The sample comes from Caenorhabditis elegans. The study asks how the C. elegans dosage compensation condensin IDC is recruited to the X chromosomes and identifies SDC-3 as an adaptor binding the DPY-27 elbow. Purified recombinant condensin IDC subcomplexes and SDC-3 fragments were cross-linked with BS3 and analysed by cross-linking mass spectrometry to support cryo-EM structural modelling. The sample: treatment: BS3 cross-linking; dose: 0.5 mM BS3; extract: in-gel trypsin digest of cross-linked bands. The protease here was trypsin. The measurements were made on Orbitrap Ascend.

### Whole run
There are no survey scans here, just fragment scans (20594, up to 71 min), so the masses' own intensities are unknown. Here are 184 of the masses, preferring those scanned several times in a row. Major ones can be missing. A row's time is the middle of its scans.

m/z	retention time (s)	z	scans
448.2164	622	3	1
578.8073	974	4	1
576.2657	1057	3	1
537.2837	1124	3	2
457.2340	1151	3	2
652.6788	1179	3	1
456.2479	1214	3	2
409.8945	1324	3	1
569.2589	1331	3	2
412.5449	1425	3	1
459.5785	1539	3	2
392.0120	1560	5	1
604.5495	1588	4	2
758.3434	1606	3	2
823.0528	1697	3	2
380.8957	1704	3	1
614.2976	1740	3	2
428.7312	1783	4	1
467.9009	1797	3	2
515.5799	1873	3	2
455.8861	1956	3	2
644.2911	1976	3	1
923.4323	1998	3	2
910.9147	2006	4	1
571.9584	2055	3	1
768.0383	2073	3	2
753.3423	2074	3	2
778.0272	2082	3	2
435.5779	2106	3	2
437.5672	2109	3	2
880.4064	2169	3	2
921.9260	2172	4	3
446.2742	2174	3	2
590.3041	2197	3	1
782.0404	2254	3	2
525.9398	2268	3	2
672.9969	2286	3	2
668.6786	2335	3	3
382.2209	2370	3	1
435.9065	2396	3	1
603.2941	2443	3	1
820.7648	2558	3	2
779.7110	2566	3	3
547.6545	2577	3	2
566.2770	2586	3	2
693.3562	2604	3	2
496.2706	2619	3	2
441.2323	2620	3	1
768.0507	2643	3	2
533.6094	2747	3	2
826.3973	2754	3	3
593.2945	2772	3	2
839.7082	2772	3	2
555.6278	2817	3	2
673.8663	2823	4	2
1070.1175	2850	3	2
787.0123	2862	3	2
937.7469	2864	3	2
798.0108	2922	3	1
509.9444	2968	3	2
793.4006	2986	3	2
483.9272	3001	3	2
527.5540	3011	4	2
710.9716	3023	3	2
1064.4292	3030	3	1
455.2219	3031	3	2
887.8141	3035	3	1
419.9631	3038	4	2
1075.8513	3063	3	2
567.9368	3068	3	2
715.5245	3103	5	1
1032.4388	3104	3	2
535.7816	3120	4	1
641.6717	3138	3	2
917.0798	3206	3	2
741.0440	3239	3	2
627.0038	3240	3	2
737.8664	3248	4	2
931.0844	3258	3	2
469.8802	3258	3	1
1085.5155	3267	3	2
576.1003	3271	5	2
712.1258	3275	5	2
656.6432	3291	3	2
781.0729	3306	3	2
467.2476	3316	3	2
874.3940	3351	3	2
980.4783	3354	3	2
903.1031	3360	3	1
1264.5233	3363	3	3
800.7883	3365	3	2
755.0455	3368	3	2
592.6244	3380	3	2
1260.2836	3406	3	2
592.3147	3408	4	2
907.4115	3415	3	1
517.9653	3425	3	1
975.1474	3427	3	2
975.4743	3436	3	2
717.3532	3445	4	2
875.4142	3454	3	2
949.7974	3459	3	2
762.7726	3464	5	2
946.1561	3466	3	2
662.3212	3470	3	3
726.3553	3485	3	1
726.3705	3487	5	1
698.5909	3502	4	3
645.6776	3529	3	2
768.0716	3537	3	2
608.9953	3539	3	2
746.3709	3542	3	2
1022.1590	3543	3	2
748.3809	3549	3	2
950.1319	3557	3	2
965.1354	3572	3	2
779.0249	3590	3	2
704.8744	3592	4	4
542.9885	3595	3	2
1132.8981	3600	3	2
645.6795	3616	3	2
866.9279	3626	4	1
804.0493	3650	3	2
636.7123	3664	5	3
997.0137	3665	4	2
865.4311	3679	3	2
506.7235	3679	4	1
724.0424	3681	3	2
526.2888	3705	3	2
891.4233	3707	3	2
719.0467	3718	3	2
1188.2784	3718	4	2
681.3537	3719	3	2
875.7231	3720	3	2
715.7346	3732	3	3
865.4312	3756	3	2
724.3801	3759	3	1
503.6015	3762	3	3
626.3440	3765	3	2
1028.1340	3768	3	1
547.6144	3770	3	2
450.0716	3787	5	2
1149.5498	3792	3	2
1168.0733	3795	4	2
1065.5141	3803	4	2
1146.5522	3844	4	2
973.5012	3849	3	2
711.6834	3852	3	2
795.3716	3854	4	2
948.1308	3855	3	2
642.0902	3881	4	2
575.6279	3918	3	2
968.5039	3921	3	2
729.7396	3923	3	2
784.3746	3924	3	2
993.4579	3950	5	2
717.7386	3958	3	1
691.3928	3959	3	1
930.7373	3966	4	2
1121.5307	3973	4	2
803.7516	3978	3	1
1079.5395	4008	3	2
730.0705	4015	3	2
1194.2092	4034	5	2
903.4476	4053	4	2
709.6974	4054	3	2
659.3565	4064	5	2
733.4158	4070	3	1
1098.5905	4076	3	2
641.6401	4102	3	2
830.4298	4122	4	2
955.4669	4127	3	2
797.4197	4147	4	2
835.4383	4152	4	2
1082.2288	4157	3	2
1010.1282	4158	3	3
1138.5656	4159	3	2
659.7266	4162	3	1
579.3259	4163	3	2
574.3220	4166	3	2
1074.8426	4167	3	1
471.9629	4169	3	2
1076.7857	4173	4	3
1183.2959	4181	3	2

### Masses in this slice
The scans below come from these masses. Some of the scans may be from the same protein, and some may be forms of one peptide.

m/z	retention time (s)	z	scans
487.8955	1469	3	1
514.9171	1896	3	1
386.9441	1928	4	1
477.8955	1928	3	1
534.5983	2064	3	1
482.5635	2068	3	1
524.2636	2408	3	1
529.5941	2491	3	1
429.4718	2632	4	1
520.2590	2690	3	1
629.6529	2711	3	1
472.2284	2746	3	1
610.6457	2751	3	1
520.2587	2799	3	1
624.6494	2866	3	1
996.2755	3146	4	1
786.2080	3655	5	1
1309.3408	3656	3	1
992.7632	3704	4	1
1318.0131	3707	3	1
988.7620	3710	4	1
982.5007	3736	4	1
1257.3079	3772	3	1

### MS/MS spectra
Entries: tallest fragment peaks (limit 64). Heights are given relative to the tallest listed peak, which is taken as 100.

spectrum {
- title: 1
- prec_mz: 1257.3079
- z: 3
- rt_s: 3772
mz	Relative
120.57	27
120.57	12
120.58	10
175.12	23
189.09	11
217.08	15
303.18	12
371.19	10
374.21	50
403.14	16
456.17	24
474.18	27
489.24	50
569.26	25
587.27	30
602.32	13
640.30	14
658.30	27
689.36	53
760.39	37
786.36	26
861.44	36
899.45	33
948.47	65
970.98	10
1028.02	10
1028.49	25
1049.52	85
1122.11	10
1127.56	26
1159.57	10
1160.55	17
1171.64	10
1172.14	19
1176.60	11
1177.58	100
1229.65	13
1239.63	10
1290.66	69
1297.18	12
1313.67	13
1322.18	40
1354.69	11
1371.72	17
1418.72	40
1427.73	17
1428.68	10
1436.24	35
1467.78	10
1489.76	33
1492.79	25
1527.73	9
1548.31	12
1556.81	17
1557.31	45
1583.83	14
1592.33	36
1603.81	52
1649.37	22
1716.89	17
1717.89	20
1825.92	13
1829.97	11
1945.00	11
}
Best hit: SEADALAQLEVGEDVKGIDIINAQLQTSTASIDAQR
Match confidence: confident, 99%
Source protein: Chromosome condensation protein dpy-27 (dpy-27, P48996)
Assignments: 175.12 = y1, 189.09 = a2, 217.08 = b2, 303.18 = y2, 371.19 = QLE internal, 374.21 = y3, 403.14 = b4, 456.17 = b5-H2O, 474.18 = b5, 489.24 = y4, 569.26 = b6-H2O, 587.27 = b6, 602.32 = y5, 640.30 = b7-H2O, 658.30 = b7, 689.36 = y6, 760.39 = y7, 786.36 = b8, 861.44 = y8, 899.45 = b9, 948.47 = y9, 970.98 = b19++, 1028.49 = b10, 1049.52 = y10, 1122.11 = y21++, 1127.56 = b11, 1159.57 = y11-H2O, 1160.55 = y11-NH3, 1171.64 = y22++, 1172.14 = y22++ 13C, 1176.60 = b23++, 1177.58 = y11, 1290.66 = y12, 1297.18 = b25++, 1313.67 = y25-NH3++, 1322.18 = y25++, 1371.72 = y26++, 1418.72 = y13, 1427.73 = y27-NH3++, 1436.24 = y27++, 1489.76 = y14, 1492.79 = y28++, 1527.73 = b15, 1548.31 = y29-NH3++, 1556.81 = y29++, 1557.31 = y29++ 13C, 1583.83 = y30-NH3++, 1592.33 = y30++, 1603.81 = y15, 1716.89 = y16, 1717.89 = y16 13C, 1825.92 = b18, 1829.97 = y17, 1945.00 = y18

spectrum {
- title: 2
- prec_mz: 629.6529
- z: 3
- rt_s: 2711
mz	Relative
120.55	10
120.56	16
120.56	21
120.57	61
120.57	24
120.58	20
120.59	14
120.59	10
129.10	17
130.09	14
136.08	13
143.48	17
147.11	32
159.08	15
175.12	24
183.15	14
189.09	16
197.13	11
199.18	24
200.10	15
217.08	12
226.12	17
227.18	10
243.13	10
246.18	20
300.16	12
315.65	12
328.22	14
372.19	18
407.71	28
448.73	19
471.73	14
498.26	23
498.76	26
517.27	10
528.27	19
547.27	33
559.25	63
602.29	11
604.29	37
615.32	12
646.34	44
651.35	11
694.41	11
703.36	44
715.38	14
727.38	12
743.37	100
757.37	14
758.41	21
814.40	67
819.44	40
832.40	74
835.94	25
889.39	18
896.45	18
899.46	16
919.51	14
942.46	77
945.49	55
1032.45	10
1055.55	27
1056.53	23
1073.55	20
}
Best hit: RSEADALAQLEVGED[Carbamidomethyl]VK
Match confidence: doubtful, 35%
Competing matches: RSEADALAQLEVGE[Carbamidomethyl]DVK (doubtful, 35%); other (doubtful, 30%)
Positional isomers that this scan does not fully resolve.
Source protein: Chromosome condensation protein dpy-27 (dpy-27, P48996), if the peptide is right
Assignments, taking the likeliest candidate: 129.10 = y1-H2O, 130.09 = y1-NH3, 147.11 = y1, 189.09 = SE-CO internal, 200.10 = AQ internal, 217.08 = SE internal, 243.13 = LE internal, 246.18 = y2, 300.16 = DAL internal, 315.65 = b6++, 372.19 = b7++, 407.71 = b8++, 471.73 = b9++, 528.27 = b10++, 547.27 = y4, 559.25 = b5, 604.29 = y5, 703.36 = y6, 715.38 = a7, 743.37 = b7, 814.40 = b8, 832.40 = y7, 942.46 = b9, 945.49 = y8, 1055.55 = b10, 1056.53 = y9-NH3, 1073.55 = y9

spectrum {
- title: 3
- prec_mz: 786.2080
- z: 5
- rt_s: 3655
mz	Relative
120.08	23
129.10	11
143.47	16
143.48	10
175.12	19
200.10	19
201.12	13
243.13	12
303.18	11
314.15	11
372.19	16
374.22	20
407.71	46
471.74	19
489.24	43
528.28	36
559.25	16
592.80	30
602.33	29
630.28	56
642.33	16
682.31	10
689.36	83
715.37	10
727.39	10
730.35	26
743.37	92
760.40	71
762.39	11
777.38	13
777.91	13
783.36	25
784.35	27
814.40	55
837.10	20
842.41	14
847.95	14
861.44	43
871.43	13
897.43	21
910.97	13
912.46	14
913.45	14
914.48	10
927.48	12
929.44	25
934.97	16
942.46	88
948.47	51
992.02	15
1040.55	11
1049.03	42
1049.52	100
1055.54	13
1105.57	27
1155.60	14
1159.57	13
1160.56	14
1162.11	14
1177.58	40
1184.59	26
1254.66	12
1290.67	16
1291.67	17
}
Best hit: RSEADALAQLEVGEDVKGIDIINAQLQTSTASIDAQR with an M+1 precursor
Match confidence: fairly confident, 95%
Source protein: Chromosome condensation protein dpy-27 (dpy-27, P48996)
Assignments: 175.12 = y1, 200.10 = AQ internal, 201.12 = SI internal, 243.13 = LE internal, 303.18 = y2, 314.15 = NAQ internal, 372.19 = b7++, 374.22 = y3, 407.71 = b8++, 471.74 = b9++, 489.24 = y4, 528.28 = b10++, 559.25 = b5, 592.80 = b11++, 602.33 = y5, 630.28 = b6, 642.33 = b12++, 689.36 = y6, 743.37 = b7, 760.40 = y7, 814.40 = b8, 842.41 = b16++, 861.44 = y8, 934.97 = b18++, 942.46 = b9, 948.47 = y9, 1049.03 = b20++, 1049.52 = y10, 1055.54 = b10, 1105.57 = b21++, 1159.57 = y11-H2O, 1160.56 = y11-NH3, 1162.11 = b22++, 1177.58 = y11, 1184.59 = b11, 1254.66 = b24++, 1290.67 = y12, 1291.67 = y12 13C

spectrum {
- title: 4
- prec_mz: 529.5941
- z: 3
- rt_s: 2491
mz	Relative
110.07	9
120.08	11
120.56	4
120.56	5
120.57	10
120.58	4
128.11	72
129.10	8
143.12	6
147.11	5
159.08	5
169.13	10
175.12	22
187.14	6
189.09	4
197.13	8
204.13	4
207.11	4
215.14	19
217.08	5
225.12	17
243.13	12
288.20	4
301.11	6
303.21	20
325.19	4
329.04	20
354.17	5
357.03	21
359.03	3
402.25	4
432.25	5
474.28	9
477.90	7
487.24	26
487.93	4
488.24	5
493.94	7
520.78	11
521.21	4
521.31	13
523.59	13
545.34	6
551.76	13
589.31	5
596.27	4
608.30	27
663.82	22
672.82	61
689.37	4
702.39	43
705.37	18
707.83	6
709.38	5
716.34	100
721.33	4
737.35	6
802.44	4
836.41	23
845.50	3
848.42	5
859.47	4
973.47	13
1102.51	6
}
Best hit: [Acetyl]-LSELEHMC[Carbamidomethyl]LEKR
Match confidence: leaning, 80%
Competing matches: other (doubtful, 20%)
Source protein: Chromosome condensation protein dpy-27 (dpy-27, P48996), if the peptide is right
Assignments: 110.07 = imm. H, 128.11 = a1, 175.12 = y1, 189.09 = SE-CO internal, 215.14 = a2, 217.08 = SE internal, 225.12 = b2-H2O, 243.13 = b2, 303.21 = y2, 354.17 = b3-H2O, 432.25 = y3, 477.90 = y11+++, 487.24 = y7++, 523.59 = p-H2O+++, 545.34 = y4, 551.76 = y8++, 608.30 = y9++, 663.82 = y10-H2O++, 672.82 = y10++, 705.37 = y5, 707.83 = y11-NH3++, 716.34 = y11++, 836.41 = y6, 973.47 = y7, 1102.51 = y8

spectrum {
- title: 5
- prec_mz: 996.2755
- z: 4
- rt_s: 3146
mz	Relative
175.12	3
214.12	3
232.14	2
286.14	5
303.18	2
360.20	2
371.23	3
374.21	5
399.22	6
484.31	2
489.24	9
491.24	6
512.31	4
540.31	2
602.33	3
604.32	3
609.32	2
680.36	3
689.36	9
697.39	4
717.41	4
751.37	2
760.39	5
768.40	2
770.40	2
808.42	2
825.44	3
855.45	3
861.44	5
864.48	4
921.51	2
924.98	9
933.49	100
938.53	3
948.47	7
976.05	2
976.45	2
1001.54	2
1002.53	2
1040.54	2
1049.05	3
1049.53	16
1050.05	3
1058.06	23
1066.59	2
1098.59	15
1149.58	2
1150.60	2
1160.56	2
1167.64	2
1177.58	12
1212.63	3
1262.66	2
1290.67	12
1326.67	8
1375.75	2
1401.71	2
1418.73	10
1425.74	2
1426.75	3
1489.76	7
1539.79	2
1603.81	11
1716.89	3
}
Against scan 1, this peptide measures about 212.17 Da heavier. Shared peaks include that scan's y9, y10, y11, y12, y13, y14, y15 and y16.
Best hit: R[Dimethyl]SEADALAQLEVGEDVK[Dimethyl]GIDIINAQLQTSTASIDAQR
Match confidence: leaning, 75%
Competing matches: other (doubtful, 25%)
Source protein: Chromosome condensation protein dpy-27 (dpy-27, P48996), if the peptide is right
Assignments: 175.12 = y1, 286.14 = EVG internal, 303.18 = y2, 371.23 = DVK[Dimethyl] internal, 374.21 = y3, 399.22 = LEVG internal, 489.24 = y4, 602.33 = y5, 689.36 = y6, 760.39 = y7, 861.44 = y8, 948.47 = y9, 1049.05 = y20-H2O++, 1049.53 = y10, 1058.06 = y20++, 1098.59 = b31+++, 1160.56 = y11-NH3, 1177.58 = y11, 1290.67 = y12, 1401.71 = y13-NH3, 1418.73 = y13, 1489.76 = y14, 1603.81 = y15, 1716.89 = y16

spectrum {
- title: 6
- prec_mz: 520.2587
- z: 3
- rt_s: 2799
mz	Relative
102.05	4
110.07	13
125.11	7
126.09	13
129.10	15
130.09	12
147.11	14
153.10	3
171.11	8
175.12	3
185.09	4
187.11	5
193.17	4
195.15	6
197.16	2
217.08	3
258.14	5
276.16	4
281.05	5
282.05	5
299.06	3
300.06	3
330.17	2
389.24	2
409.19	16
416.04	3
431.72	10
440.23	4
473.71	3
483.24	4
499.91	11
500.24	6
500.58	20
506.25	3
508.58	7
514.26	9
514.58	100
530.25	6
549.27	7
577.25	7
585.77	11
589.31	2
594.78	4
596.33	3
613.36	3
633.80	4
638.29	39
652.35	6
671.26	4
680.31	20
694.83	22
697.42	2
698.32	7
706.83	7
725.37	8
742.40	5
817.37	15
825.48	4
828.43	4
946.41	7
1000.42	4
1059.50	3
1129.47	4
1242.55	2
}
Best hit: [Acetyl]-KLSELEHMC[Carbamidomethyl]LEK
Match confidence: fairly confident, 90%
Source protein: Chromosome condensation protein dpy-27 (dpy-27, P48996)
Assignments: 102.05 = imm. E, 110.07 = imm. H, 129.10 = y1-H2O, 130.09 = y1-NH3, 147.11 = y1, 171.11 = b1, 217.08 = SE internal, 258.14 = y2-H2O, 276.16 = y2, 330.17 = LSE internal, 389.24 = y3, 409.19 = y6++, 431.72 = b7-NH3++, 440.23 = b7++, 473.71 = y7++, 483.24 = b4-NH3, 514.26 = p-H2O+++, 514.58 = p-NH3+++, 530.25 = y8++, 549.27 = y4, 577.25 = b9-NH3++, 585.77 = b9++, 594.78 = y9++, 596.33 = b5-NH3, 613.36 = b5, 633.80 = b10-NH3++, 638.29 = y10++, 680.31 = y5, 694.83 = y11++, 698.32 = b11-NH3++, 706.83 = b11++, 725.37 = b6-NH3, 742.40 = b6, 817.37 = y6, 946.41 = y7, 1059.50 = y8

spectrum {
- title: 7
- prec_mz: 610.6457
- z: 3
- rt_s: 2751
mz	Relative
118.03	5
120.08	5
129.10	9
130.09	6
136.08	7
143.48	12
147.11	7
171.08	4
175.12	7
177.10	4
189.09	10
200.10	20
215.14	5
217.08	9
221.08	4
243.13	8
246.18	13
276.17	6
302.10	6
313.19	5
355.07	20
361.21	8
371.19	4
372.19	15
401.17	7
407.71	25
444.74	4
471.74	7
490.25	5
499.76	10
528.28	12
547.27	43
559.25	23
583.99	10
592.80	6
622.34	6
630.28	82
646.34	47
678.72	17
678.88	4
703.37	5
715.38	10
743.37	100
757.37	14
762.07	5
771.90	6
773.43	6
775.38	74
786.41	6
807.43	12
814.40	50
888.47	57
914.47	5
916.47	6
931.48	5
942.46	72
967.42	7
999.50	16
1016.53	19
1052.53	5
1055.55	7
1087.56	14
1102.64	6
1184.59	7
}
Best hit: RSEADALAQLEVGEDVK
Match confidence: confident, 99%
Source protein: Chromosome condensation protein dpy-27 (dpy-27, P48996)
Assignments: 129.10 = y1-H2O, 130.09 = y1-NH3, 147.11 = y1, 189.09 = SE-CO internal, 200.10 = AQ internal, 215.14 = LE-CO internal, 217.08 = SE internal, 243.13 = LE internal, 246.18 = y2, 302.10 = GED internal, 313.19 = LAQ internal, 361.21 = y3, 371.19 = QLE internal, 372.19 = b7++, 401.17 = VGED internal, 407.71 = b8++, 444.74 = y8++, 471.74 = b9++, 490.25 = y4, 499.76 = y9-H2O++, 528.28 = b10++, 547.27 = y5, 559.25 = b5, 592.80 = b11++, 630.28 = b6, 646.34 = y6, 715.38 = a7, 743.37 = b7, 757.37 = y7-H2O, 775.38 = y7, 786.41 = a8, 814.40 = b8, 888.47 = y8, 914.47 = a9, 942.46 = b9, 999.50 = y9-NH3, 1016.53 = y9, 1055.55 = b10, 1087.56 = y10, 1184.59 = b11

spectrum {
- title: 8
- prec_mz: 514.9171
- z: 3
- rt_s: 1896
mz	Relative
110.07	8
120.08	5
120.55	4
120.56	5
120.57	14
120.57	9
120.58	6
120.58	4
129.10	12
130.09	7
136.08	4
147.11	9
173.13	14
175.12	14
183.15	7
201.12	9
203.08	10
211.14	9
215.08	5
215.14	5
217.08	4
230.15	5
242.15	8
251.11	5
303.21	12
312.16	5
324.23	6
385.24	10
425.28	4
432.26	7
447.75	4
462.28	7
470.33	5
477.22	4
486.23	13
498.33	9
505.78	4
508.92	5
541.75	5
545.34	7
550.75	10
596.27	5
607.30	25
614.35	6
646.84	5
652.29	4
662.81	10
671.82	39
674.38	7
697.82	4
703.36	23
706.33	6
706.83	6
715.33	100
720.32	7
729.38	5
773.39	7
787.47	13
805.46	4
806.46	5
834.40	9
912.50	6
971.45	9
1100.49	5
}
Best hit: unknown

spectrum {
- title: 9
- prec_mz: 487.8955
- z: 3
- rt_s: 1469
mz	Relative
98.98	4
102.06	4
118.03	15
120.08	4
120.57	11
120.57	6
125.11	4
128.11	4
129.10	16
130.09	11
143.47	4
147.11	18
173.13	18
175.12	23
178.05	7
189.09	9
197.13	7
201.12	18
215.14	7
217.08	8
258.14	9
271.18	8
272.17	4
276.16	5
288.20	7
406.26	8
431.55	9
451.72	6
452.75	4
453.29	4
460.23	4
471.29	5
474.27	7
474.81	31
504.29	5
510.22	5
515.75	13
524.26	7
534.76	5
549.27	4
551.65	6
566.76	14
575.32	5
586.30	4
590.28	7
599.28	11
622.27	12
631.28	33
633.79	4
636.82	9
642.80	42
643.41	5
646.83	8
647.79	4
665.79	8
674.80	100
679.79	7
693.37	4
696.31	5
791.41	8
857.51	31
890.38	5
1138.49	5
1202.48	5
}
Compared with scan 6, the neutral mass is about 97.09 Da lighter. Shared peaks include that scan's y1, y2 and y4.
Best hit: LSELEH[Carbamidomethyl]M[Oxidation]C[Carbamidomethyl]LEK
Match confidence: leaning, 75%
Competing matches: other (doubtful, 25%)
Source protein: Chromosome condensation protein dpy-27 (dpy-27, P48996), if the peptide is right
Assignments: 102.06 = imm. E, 129.10 = y1-H2O, 130.09 = y1-NH3, 147.11 = y1, 173.13 = a2, 201.12 = b2, 258.14 = y2-H2O, 276.16 = y2, 510.22 = y7++, 534.76 = y8-CH4SO++, 549.27 = y4, 566.76 = y8++, 599.28 = y9-CH4SO++, 622.27 = y9-H2O++, 631.28 = y9++, 642.80 = y10-CH4SO++, 665.79 = y10-H2O++, 674.80 = y10++, 696.31 = y5, 890.38 = y6

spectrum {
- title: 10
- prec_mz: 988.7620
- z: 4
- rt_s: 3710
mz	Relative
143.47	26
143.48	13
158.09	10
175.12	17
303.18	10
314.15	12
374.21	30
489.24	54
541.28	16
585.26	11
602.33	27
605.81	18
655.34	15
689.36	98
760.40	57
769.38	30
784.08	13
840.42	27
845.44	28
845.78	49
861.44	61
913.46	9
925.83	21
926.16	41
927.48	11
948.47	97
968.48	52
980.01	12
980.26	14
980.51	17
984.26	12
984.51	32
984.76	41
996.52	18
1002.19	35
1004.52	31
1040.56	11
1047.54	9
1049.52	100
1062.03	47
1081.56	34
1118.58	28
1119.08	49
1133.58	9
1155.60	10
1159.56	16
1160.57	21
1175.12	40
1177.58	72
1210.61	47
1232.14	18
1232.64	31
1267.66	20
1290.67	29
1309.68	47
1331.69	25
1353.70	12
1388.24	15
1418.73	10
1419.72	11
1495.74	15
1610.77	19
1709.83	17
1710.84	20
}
Best hit: no peptide assigned

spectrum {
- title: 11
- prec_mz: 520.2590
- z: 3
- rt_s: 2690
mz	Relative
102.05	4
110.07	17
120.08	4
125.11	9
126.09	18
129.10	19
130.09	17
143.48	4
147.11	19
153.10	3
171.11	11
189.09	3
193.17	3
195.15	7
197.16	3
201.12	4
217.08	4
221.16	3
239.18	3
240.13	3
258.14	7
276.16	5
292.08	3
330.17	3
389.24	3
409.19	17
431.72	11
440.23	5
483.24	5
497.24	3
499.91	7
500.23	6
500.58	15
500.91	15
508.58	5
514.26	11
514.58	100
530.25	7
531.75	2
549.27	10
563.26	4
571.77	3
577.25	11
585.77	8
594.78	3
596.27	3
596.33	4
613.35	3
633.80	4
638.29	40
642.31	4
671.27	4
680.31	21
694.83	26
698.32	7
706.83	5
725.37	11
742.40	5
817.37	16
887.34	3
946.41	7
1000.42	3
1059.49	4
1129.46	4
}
Same precursor as scan 6, but 2 min earlier. Recurring here: scan 6's y6, y6++, y7, y8, y8++, y9++, y10++ and y11++.
Best hit: [Acetyl]-KLSELEHMC[Carbamidomethyl]LEK
Match confidence: fairly confident, 90%
Source protein: Chromosome condensation protein dpy-27 (dpy-27, P48996)
Assignments: 102.05 = imm. E, 110.07 = imm. H, 129.10 = y1-H2O, 130.09 = y1-NH3, 147.11 = y1, 171.11 = b1, 189.09 = SE-CO internal, 201.12 = LS internal, 217.08 = SE internal, 258.14 = y2-H2O, 276.16 = y2, 292.08 = MC[Carbamidomethyl] internal, 330.17 = LSE internal, 389.24 = y3, 409.19 = y6++, 431.72 = b7-NH3++, 440.23 = b7++, 483.24 = b4-NH3, 497.24 = b8-NH3++, 514.26 = p-H2O+++, 514.58 = p-NH3+++, 530.25 = y8++, 549.27 = y4, 577.25 = b9-NH3++, 585.77 = b9++, 594.78 = y9++, 596.33 = b5-NH3, 613.35 = b5, 633.80 = b10-NH3++, 638.29 = y10++, 642.31 = b10++, 680.31 = y5, 694.83 = y11++, 698.32 = b11-NH3++, 706.83 = b11++, 725.37 = b6-NH3, 742.40 = b6, 817.37 = y6, 946.41 = y7, 1059.49 = y8

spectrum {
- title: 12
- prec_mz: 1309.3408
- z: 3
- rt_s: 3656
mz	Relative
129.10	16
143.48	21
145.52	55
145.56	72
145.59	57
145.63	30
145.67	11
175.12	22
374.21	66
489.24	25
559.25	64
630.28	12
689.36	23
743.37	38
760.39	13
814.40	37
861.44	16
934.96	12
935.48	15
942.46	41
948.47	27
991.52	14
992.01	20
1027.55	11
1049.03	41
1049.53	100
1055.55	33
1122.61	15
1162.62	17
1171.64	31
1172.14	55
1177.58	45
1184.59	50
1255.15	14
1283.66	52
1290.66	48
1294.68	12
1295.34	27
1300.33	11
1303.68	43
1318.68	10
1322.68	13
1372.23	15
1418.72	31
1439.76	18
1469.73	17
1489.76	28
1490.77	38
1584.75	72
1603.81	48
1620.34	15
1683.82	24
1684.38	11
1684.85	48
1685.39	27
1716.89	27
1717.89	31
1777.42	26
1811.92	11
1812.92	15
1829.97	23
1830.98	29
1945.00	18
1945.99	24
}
Compared with scan 1, this peptide measures about 156.10 Da heavier. Shared peaks include that scan's y12, y13, y14, y15, y16, y17, y18 and y22++. Shifted by that mass: that scan's b4 to 559.25 (b5 here), b5 to 630.28 (b6 here), b6 to 743.37 (b7 here), b7 to 814.40 (b8 here), b8 to 942.46 (b9 here).
Best hit: RSEADALAQLEVGEDVKGIDIINAQLQTSTASIDAQR
Match confidence: confident, 99%
Source protein: Chromosome condensation protein dpy-27 (dpy-27, P48996)
Assignments: 175.12 = y1, 374.21 = y3, 489.24 = y4, 559.25 = b5, 630.28 = b6, 689.36 = y6, 743.37 = b7, 760.39 = y7, 814.40 = b8, 861.44 = y8, 934.96 = b18++, 942.46 = b9, 948.47 = y9, 991.52 = b19++, 1049.03 = b20++, 1049.53 = y10, 1055.55 = b10, 1162.62 = y22-H2O++, 1171.64 = y22++, 1172.14 = y22++ 13C, 1177.58 = y11, 1184.59 = b11, 1283.66 = b12, 1290.66 = y12, 1318.68 = b25++, 1322.68 = b13-H2O, 1418.72 = y13, 1469.73 = b14, 1489.76 = y14, 1490.77 = y14 13C, 1584.75 = b15, 1603.81 = y15, 1683.82 = b16, 1684.38 = y32++, 1716.89 = y16, 1717.89 = y16 13C, 1777.42 = y34++, 1811.92 = b17, 1812.92 = b17 13C, 1829.97 = y17, 1830.98 = y17 13C, 1945.00 = y18, 1945.99 = y18 13C

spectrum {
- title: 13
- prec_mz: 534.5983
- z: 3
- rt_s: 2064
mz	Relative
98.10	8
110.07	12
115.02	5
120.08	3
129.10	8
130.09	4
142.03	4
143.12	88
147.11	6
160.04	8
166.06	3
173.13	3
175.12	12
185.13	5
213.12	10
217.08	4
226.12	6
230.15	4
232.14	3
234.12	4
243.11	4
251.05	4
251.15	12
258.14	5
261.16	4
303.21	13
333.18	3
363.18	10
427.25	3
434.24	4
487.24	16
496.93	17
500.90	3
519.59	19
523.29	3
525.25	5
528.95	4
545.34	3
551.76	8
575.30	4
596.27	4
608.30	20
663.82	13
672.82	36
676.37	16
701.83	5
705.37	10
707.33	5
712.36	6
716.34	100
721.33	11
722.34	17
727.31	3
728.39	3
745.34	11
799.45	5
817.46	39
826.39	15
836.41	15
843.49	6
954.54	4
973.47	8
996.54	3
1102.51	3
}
Best hit: [Carbamidomethyl]-LSELEHMC[Carbamidomethyl]LEKR
Match confidence: fairly confident, 85%
Competing matches: other (doubtful, 15%)
Source protein: Chromosome condensation protein dpy-27 (dpy-27, P48996)
Assignments: 110.07 = imm. H, 143.12 = a1, 175.12 = y1, 217.08 = SE internal, 230.15 = a2, 258.14 = b2, 303.21 = y2, 487.24 = y7++, 545.34 = y4, 551.76 = y8++, 608.30 = y9++, 663.82 = y10-H2O++, 672.82 = y10++, 705.37 = y5, 707.33 = y11-H2O++, 716.34 = y11++, 836.41 = y6, 973.47 = y7, 1102.51 = y8

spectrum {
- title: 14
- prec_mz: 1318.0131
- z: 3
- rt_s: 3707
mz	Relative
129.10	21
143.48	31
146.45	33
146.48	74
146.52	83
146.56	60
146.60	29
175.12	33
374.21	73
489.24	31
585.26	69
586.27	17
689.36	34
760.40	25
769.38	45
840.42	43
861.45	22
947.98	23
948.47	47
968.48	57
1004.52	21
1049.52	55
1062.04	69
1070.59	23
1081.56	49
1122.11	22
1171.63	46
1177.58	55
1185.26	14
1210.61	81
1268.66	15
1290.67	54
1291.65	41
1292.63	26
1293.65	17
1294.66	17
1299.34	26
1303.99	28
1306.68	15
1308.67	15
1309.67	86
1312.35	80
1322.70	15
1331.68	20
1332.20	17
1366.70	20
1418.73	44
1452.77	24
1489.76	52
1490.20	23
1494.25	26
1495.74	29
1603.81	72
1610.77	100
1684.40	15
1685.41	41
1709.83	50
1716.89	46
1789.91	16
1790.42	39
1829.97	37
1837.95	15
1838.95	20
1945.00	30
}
Best hit: no reliable match

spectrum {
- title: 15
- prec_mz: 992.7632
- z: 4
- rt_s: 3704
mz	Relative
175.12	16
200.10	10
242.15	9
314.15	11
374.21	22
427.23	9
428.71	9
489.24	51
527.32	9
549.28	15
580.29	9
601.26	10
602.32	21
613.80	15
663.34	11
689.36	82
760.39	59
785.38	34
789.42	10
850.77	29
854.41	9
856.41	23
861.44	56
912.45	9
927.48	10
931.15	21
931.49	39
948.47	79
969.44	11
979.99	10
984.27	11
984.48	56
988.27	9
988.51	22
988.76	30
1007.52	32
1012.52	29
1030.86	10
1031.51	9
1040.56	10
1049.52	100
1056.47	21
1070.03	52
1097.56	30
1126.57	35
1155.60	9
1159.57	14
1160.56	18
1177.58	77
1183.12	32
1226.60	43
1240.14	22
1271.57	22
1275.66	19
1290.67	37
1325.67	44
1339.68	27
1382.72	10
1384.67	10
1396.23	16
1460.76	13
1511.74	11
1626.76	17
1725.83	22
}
Best hit: no reliable match

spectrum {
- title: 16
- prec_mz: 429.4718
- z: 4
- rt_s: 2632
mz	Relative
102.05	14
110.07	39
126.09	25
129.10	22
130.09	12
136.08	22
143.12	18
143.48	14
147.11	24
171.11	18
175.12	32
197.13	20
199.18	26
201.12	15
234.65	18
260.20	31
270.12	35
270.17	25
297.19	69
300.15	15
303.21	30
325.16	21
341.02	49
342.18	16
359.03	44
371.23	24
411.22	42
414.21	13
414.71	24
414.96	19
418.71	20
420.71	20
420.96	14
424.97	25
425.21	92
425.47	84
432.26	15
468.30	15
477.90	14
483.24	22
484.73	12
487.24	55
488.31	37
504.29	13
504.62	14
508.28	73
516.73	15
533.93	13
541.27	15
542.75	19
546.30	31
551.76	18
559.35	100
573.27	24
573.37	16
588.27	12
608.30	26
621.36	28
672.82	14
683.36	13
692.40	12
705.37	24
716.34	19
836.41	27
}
Compared with scan 11, the neutral mass is about 156.10 Da heavier. The peaks in common include scan 11's b1. Shifted by that mass, divided by the ion's charge: that scan's y1 to 303.21 (y2 here), y2 to 432.26 (y3 here), y4 to 705.37 (y5 here), y5 to 836.41 (y6 here), y6++ to 487.24 (y7++ here).
Best hit: [Acetyl]-KLSELEHMC[Carbamidomethyl]LEKR
Match confidence: leaning, 75%
Competing matches: K[Acetyl]LSELEHMC[Carbamidomethyl]LEKR (doubtful, 10%); other (doubtful, 15%)
Positional isomers that this scan does not fully resolve.
Source protein: Chromosome condensation protein dpy-27 (dpy-27, P48996)
Assignments, taking the likeliest candidate: 102.05 = imm. E, 110.07 = imm. H, 143.12 = a1, 171.11 = b1, 175.12 = y1, 303.21 = y2, 325.16 = y7+++, 371.23 = b3, 418.71 = y6++, 424.97 = p-H2O++++, 425.21 = p-NH3++++, 425.47 = p-NH3++++ 13C, 432.26 = y3, 477.90 = y11+++, 483.24 = b4-NH3, 487.24 = y7++, 542.75 = y8-H2O++, 551.76 = y8++, 608.30 = y9++, 672.82 = y10++, 705.37 = y5, 716.34 = y11++, 836.41 = y6

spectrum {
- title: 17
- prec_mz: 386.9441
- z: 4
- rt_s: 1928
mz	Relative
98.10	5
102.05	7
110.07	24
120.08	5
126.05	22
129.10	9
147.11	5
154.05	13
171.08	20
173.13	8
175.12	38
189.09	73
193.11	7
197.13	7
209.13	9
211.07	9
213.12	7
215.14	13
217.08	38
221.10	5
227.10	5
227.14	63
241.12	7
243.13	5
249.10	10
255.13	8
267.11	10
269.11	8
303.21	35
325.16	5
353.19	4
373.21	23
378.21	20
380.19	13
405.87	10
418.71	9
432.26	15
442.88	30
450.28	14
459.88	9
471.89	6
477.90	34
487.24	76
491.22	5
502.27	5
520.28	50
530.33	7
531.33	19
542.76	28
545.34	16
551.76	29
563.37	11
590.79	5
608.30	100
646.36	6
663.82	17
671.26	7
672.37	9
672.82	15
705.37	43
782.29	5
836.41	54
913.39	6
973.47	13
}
Relative to scan 13, this peptide measures about 57.03 Da lighter. The peaks in common include that scan's y4, y5, y6, y7, y7++, y8++, y9++ and y10++.
Best hit: LSELEHMC[Carbamidomethyl]LEKR
Match confidence: confident, 99%
Source protein: Chromosome condensation protein dpy-27 (dpy-27, P48996)
Assignments: 102.05 = imm. E, 110.07 = imm. H, 173.13 = a2, 175.12 = y1, 189.09 = SE-CO internal, 215.14 = EL-CO internal, 217.08 = SE internal, 243.13 = EL internal, 249.10 = EH-H2O internal, 267.11 = EH internal, 269.11 = HM internal, 303.21 = y2, 325.16 = y7+++, 353.19 = y5++, 380.19 = LEH internal, 405.87 = y9+++, 418.71 = y6++, 432.26 = y3, 477.90 = y11+++, 487.24 = y7++, 542.76 = y8-H2O++, 545.34 = y4, 551.76 = y8++, 608.30 = y9++, 663.82 = y10-H2O++, 672.82 = y10++, 705.37 = y5, 836.41 = y6, 973.47 = y7

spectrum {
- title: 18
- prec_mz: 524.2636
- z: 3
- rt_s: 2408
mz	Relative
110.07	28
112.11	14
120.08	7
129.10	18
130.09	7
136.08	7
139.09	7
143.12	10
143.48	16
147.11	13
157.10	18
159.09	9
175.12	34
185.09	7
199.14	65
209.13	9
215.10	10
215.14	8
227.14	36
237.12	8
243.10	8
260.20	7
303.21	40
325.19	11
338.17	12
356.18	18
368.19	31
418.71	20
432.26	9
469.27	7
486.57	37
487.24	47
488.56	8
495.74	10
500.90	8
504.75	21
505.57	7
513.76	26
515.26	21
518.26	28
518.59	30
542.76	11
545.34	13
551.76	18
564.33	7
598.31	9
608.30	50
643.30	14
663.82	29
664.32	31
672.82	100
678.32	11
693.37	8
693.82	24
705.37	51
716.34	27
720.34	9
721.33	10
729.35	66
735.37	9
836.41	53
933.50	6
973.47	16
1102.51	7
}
Compared with scan 17, this peptide measures about 26.02 Da heavier. The peaks in common include scan 17's y5, y6, y6++, y7, y7++, y8++, y9++ and y10++.
Best hit: [Delta:H(2)C(2)]-LSELEHMC[Carbamidomethyl]LEKR
Match confidence: leaning, 80%
Competing matches: other (doubtful, 20%)
Source protein: Chromosome condensation protein dpy-27 (dpy-27, P48996), if the peptide is right
Assignments: 110.07 = imm. H, 112.11 = a1, 175.12 = y1, 199.14 = a2, 209.13 = b2-H2O, 227.14 = b2, 303.21 = y2, 338.17 = b3-H2O, 356.18 = b3, 368.19 = b6++, 418.71 = y6++, 432.26 = y3, 469.27 = b4, 487.24 = y7++, 518.26 = p-H2O+++, 518.59 = p-NH3+++, 542.76 = y8-H2O++, 545.34 = y4, 551.76 = y8++, 598.31 = b5, 608.30 = y9++, 663.82 = y10-H2O++, 664.32 = y10-H2O++ 13C, 672.82 = y10++, 705.37 = y5, 716.34 = y11++, 735.37 = b6, 836.41 = y6, 973.47 = y7, 1102.51 = y8

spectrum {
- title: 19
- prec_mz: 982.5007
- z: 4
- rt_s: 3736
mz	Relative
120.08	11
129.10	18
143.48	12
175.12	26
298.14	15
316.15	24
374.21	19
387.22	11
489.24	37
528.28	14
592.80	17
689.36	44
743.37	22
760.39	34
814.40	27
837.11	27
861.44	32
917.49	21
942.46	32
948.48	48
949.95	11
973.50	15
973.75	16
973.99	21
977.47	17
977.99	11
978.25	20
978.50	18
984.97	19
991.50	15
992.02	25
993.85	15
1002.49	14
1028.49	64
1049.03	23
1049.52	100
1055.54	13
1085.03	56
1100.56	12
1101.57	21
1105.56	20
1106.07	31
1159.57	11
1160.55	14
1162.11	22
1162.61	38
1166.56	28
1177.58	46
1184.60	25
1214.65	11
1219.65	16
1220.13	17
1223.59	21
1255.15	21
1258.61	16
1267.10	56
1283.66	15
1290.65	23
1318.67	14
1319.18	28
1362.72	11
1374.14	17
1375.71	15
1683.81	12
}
Relative to scan 12, this peptide measures about 0.97 Da heavier. Recurring here: scan 12's y4, y6, y7, y8, y9, y10, y11 and y12. Shifted by that mass, divided by the ion's charge: scan 12's b25++ to 1319.18.
Best hit: RSEADALAQLEVGEDVKGIDIIN[Deamidated]AQLQTSTASIDAQR
Match confidence: leaning, 80%
Competing matches: RSEADALAQLEVGEDVKGIDIINAQ[Deamidated]LQTSTASIDAQR (doubtful, 10%)
Positional isomers that this scan does not fully resolve.
Source protein: Chromosome condensation protein dpy-27 (dpy-27, P48996)
Assignments, taking the likeliest candidate: 175.12 = y1, 298.14 = SID-H2O internal, 316.15 = SID internal, 374.21 = y3, 489.24 = y4, 528.28 = b10++, 592.80 = b11++, 689.36 = y6, 743.37 = b7, 760.39 = y7, 814.40 = b8, 837.11 = b24+++, 861.44 = y8, 917.49 = b26+++, 942.46 = b9, 948.48 = y9, 973.50 = y18++, 977.99 = p-H2O++++, 978.25 = p-NH3++++, 978.50 = p-NH3++++ 13C, 991.50 = b19++, 993.85 = b28+++, 1049.03 = b20++, 1049.52 = y10, 1055.54 = b10, 1105.56 = b21++, 1106.07 = b21++ 13C, 1159.57 = y11-H2O, 1160.55 = y11-NH3, 1162.11 = b22++, 1162.61 = b22++ 13C, 1166.56 = b11-H2O, 1177.58 = y11, 1184.60 = b11, 1219.65 = b23++, 1255.15 = b24++, 1283.66 = b12, 1290.65 = y12, 1319.18 = b25++, 1375.71 = b26++, 1683.81 = b16

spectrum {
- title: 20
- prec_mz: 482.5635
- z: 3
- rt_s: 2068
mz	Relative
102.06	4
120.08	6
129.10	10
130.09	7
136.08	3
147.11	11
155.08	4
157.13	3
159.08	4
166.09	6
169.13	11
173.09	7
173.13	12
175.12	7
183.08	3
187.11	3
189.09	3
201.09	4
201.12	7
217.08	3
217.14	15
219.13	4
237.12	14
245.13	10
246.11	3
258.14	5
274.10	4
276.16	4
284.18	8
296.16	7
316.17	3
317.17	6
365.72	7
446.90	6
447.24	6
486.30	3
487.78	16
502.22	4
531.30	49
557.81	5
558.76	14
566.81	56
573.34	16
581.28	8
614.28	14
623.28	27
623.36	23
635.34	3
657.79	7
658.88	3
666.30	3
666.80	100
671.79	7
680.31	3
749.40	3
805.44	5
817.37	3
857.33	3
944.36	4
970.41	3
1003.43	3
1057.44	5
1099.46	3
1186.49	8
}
Relative to scan 17, this peptide measures about 99.08 Da lighter. Shifted by that mass, divided by the ion's charge: that scan's y8++ to 502.22 (y7++ here), y9++ to 558.76 (y8++ here), y10++ to 623.28 (y9++ here).
Best hit: LSELE[Carbamidomethyl]HMC[Carbamidomethyl]LEK
Match confidence: leaning, 65%
Competing matches: LSELEH[Carbamidomethyl]MC[Carbamidomethyl]LEK (doubtful, 10%); other (doubtful, 25%)
Positional isomers that this scan does not fully resolve.
Source protein: Chromosome condensation protein dpy-27 (dpy-27, P48996), if the peptide is right
Assignments, taking the likeliest candidate: 102.06 = imm. E, 129.10 = y1-H2O, 130.09 = y1-NH3, 147.11 = y1, 173.13 = a2, 201.12 = b2, 258.14 = y2-H2O, 276.16 = y2, 502.22 = y7++, 558.76 = y8++, 614.28 = y9-H2O++, 623.28 = y9++, 657.79 = y10-H2O++, 666.80 = y10++, 680.31 = y5, 817.37 = y6, 1003.43 = y7, 1057.44 = b8

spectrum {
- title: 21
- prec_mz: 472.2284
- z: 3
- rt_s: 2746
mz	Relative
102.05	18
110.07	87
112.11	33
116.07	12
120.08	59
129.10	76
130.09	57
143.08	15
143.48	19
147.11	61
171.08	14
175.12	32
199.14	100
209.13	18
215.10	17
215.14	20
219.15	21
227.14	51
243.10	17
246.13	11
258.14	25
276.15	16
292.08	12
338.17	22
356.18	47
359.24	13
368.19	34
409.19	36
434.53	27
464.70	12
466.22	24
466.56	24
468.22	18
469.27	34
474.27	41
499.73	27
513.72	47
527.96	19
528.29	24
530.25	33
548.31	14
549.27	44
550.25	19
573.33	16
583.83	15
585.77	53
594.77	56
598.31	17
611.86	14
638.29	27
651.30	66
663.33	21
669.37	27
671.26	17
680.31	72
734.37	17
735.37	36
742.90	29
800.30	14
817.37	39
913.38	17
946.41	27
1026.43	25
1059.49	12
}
Against scan 6, the neutral mass is about 144.09 Da lighter. Recurring here: scan 6's y5, y6, y6++, y7, y8, y8++, y9++ and y10++. Moved by the same mass, divided by the ion's charge: that scan's b5 to 469.27 (b4 here), b6 to 598.31 (b5 here), b7++ to 368.19 (b6++ here), b9++ to 513.72 (b8++ here).
Best hit: [Delta:H(2)C(2)]-LSELEHMC[Carbamidomethyl]LEK
Match confidence: fairly confident, 85%
Competing matches: other (doubtful, 15%)
Source protein: Chromosome condensation protein dpy-27 (dpy-27, P48996)
Assignments: 102.05 = imm. E, 110.07 = imm. H, 112.11 = a1, 129.10 = y1-H2O, 130.09 = y1-NH3, 147.11 = y1, 199.14 = a2, 209.13 = b2-H2O, 227.14 = b2, 258.14 = y2-H2O, 276.15 = y2, 292.08 = MC[Carbamidomethyl] internal, 338.17 = b3-H2O, 356.18 = b3, 368.19 = b6++, 409.19 = y6++, 464.70 = y7-H2O++, 466.22 = p-H2O+++, 466.56 = p-H2O+++ 13C, 469.27 = b4, 513.72 = b8++, 530.25 = y8++, 549.27 = y4, 585.77 = y9-H2O++, 594.77 = y9++, 598.31 = b5, 638.29 = y10++, 680.31 = y5, 735.37 = b6, 817.37 = y6, 946.41 = y7, 1026.43 = b8, 1059.49 = y8

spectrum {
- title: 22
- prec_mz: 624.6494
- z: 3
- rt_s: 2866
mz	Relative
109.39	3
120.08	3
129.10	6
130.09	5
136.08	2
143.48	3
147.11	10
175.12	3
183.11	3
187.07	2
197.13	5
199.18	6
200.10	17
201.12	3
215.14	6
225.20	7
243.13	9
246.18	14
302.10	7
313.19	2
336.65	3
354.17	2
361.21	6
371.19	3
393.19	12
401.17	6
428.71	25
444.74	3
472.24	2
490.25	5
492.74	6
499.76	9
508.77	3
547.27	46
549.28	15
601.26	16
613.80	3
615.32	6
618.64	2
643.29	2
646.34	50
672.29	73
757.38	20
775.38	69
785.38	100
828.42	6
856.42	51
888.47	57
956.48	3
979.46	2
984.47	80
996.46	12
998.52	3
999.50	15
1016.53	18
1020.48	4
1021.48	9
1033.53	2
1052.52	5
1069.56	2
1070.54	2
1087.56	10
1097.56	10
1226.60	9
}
Best hit: no peptide assigned

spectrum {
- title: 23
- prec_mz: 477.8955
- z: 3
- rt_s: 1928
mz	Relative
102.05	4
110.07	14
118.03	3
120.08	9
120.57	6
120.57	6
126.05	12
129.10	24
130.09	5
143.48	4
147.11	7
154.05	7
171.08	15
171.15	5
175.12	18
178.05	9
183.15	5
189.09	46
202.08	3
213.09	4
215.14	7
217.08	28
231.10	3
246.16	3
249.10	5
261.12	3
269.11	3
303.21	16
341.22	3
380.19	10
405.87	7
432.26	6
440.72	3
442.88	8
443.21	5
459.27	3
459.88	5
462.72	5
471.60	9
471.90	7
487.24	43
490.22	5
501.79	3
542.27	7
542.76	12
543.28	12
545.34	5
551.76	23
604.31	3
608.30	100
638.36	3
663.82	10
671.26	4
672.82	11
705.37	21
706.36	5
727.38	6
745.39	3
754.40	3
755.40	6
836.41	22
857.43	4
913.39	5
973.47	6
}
Relative to scan 17, the neutral mass is about 113.08 Da lighter. Recurring here: that scan's y5, y6, y7, y7++, y8++, y9++, y9+++ and y10++.
Best hit: SELEHMC[Carbamidomethyl]LEKR
Match confidence: confident, 99%
Source protein: Chromosome condensation protein dpy-27 (dpy-27, P48996)
Assignments: 102.05 = imm. E, 110.07 = imm. H, 175.12 = y1, 189.09 = a2, 217.08 = b2, 269.11 = HM internal, 303.21 = y2, 380.19 = LEH internal, 405.87 = y9+++, 432.26 = y3, 471.90 = p-H2O+++, 487.24 = y7++, 542.76 = y8-H2O++, 545.34 = y4, 551.76 = y8++, 608.30 = y9++, 663.82 = y10-H2O++, 672.82 = y10++, 705.37 = y5, 836.41 = y6, 973.47 = y7

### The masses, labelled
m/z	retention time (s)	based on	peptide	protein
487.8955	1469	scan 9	LSELEH[Carbamidomethyl]M[Oxidation]C[Carbamidomethyl]LEK (uncertain)	dpy-27, if the peptide is right
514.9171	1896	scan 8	unknown	-
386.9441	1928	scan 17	LSELEHMC[Carbamidomethyl]LEKR	dpy-27
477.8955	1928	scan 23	SELEHMC[Carbamidomethyl]LEKR	dpy-27
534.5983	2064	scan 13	[Carbamidomethyl]-LSELEHMC[Carbamidomethyl]LEKR	dpy-27
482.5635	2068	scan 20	LSELE[Carbamidomethyl]HMC[Carbamidomethyl]LEK (uncertain)	dpy-27, if the peptide is right
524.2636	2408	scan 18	[Delta:H(2)C(2)]-LSELEHMC[Carbamidomethyl]LEKR (uncertain)	dpy-27, if the peptide is right
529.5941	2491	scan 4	[Acetyl]-LSELEHMC[Carbamidomethyl]LEKR (uncertain)	dpy-27, if the peptide is right
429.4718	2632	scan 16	[Acetyl]-KLSELEHMC[Carbamidomethyl]LEKR (site uncertain)	dpy-27
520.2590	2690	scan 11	[Acetyl]-KLSELEHMC[Carbamidomethyl]LEK	dpy-27
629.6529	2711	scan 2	RSEADALAQLEVGED[Carbamidomethyl]VK (only a guess)	dpy-27, if the peptide is right
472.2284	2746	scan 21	[Delta:H(2)C(2)]-LSELEHMC[Carbamidomethyl]LEK	dpy-27
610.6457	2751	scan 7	RSEADALAQLEVGEDVK	dpy-27
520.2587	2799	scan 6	[Acetyl]-KLSELEHMC[Carbamidomethyl]LEK	dpy-27
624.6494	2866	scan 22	unknown	-
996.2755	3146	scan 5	R[Dimethyl]SEADALAQLEVGEDVK[Dimethyl]GIDIINAQLQTSTASIDAQR (uncertain)	dpy-27, if the peptide is right
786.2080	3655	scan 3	RSEADALAQLEVGEDVKGIDIINAQLQTSTASIDAQR with an M+1 precursor	dpy-27
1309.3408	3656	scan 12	RSEADALAQLEVGEDVKGIDIINAQLQTSTASIDAQR	dpy-27
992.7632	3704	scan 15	unknown	-
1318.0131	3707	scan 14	unknown	-
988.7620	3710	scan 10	unknown	-
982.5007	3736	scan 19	RSEADALAQLEVGEDVKGIDIIN[Deamidated]AQLQTSTASIDAQR (site uncertain)	dpy-27
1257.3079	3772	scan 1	SEADALAQLEVGEDVKGIDIINAQLQTSTASIDAQR	dpy-27

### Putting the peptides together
- Scans 1, 3, 6, 7, 11, 12, 13, 16, 17, 19, 21 and 23: 8 peptides of Chromosome condensation protein dpy-27 (dpy-27, P48996). These scans cover residues 952-1000 of its 1469 residues. Scans 2, 4, 5, 9, 18 and 20 may belong here too.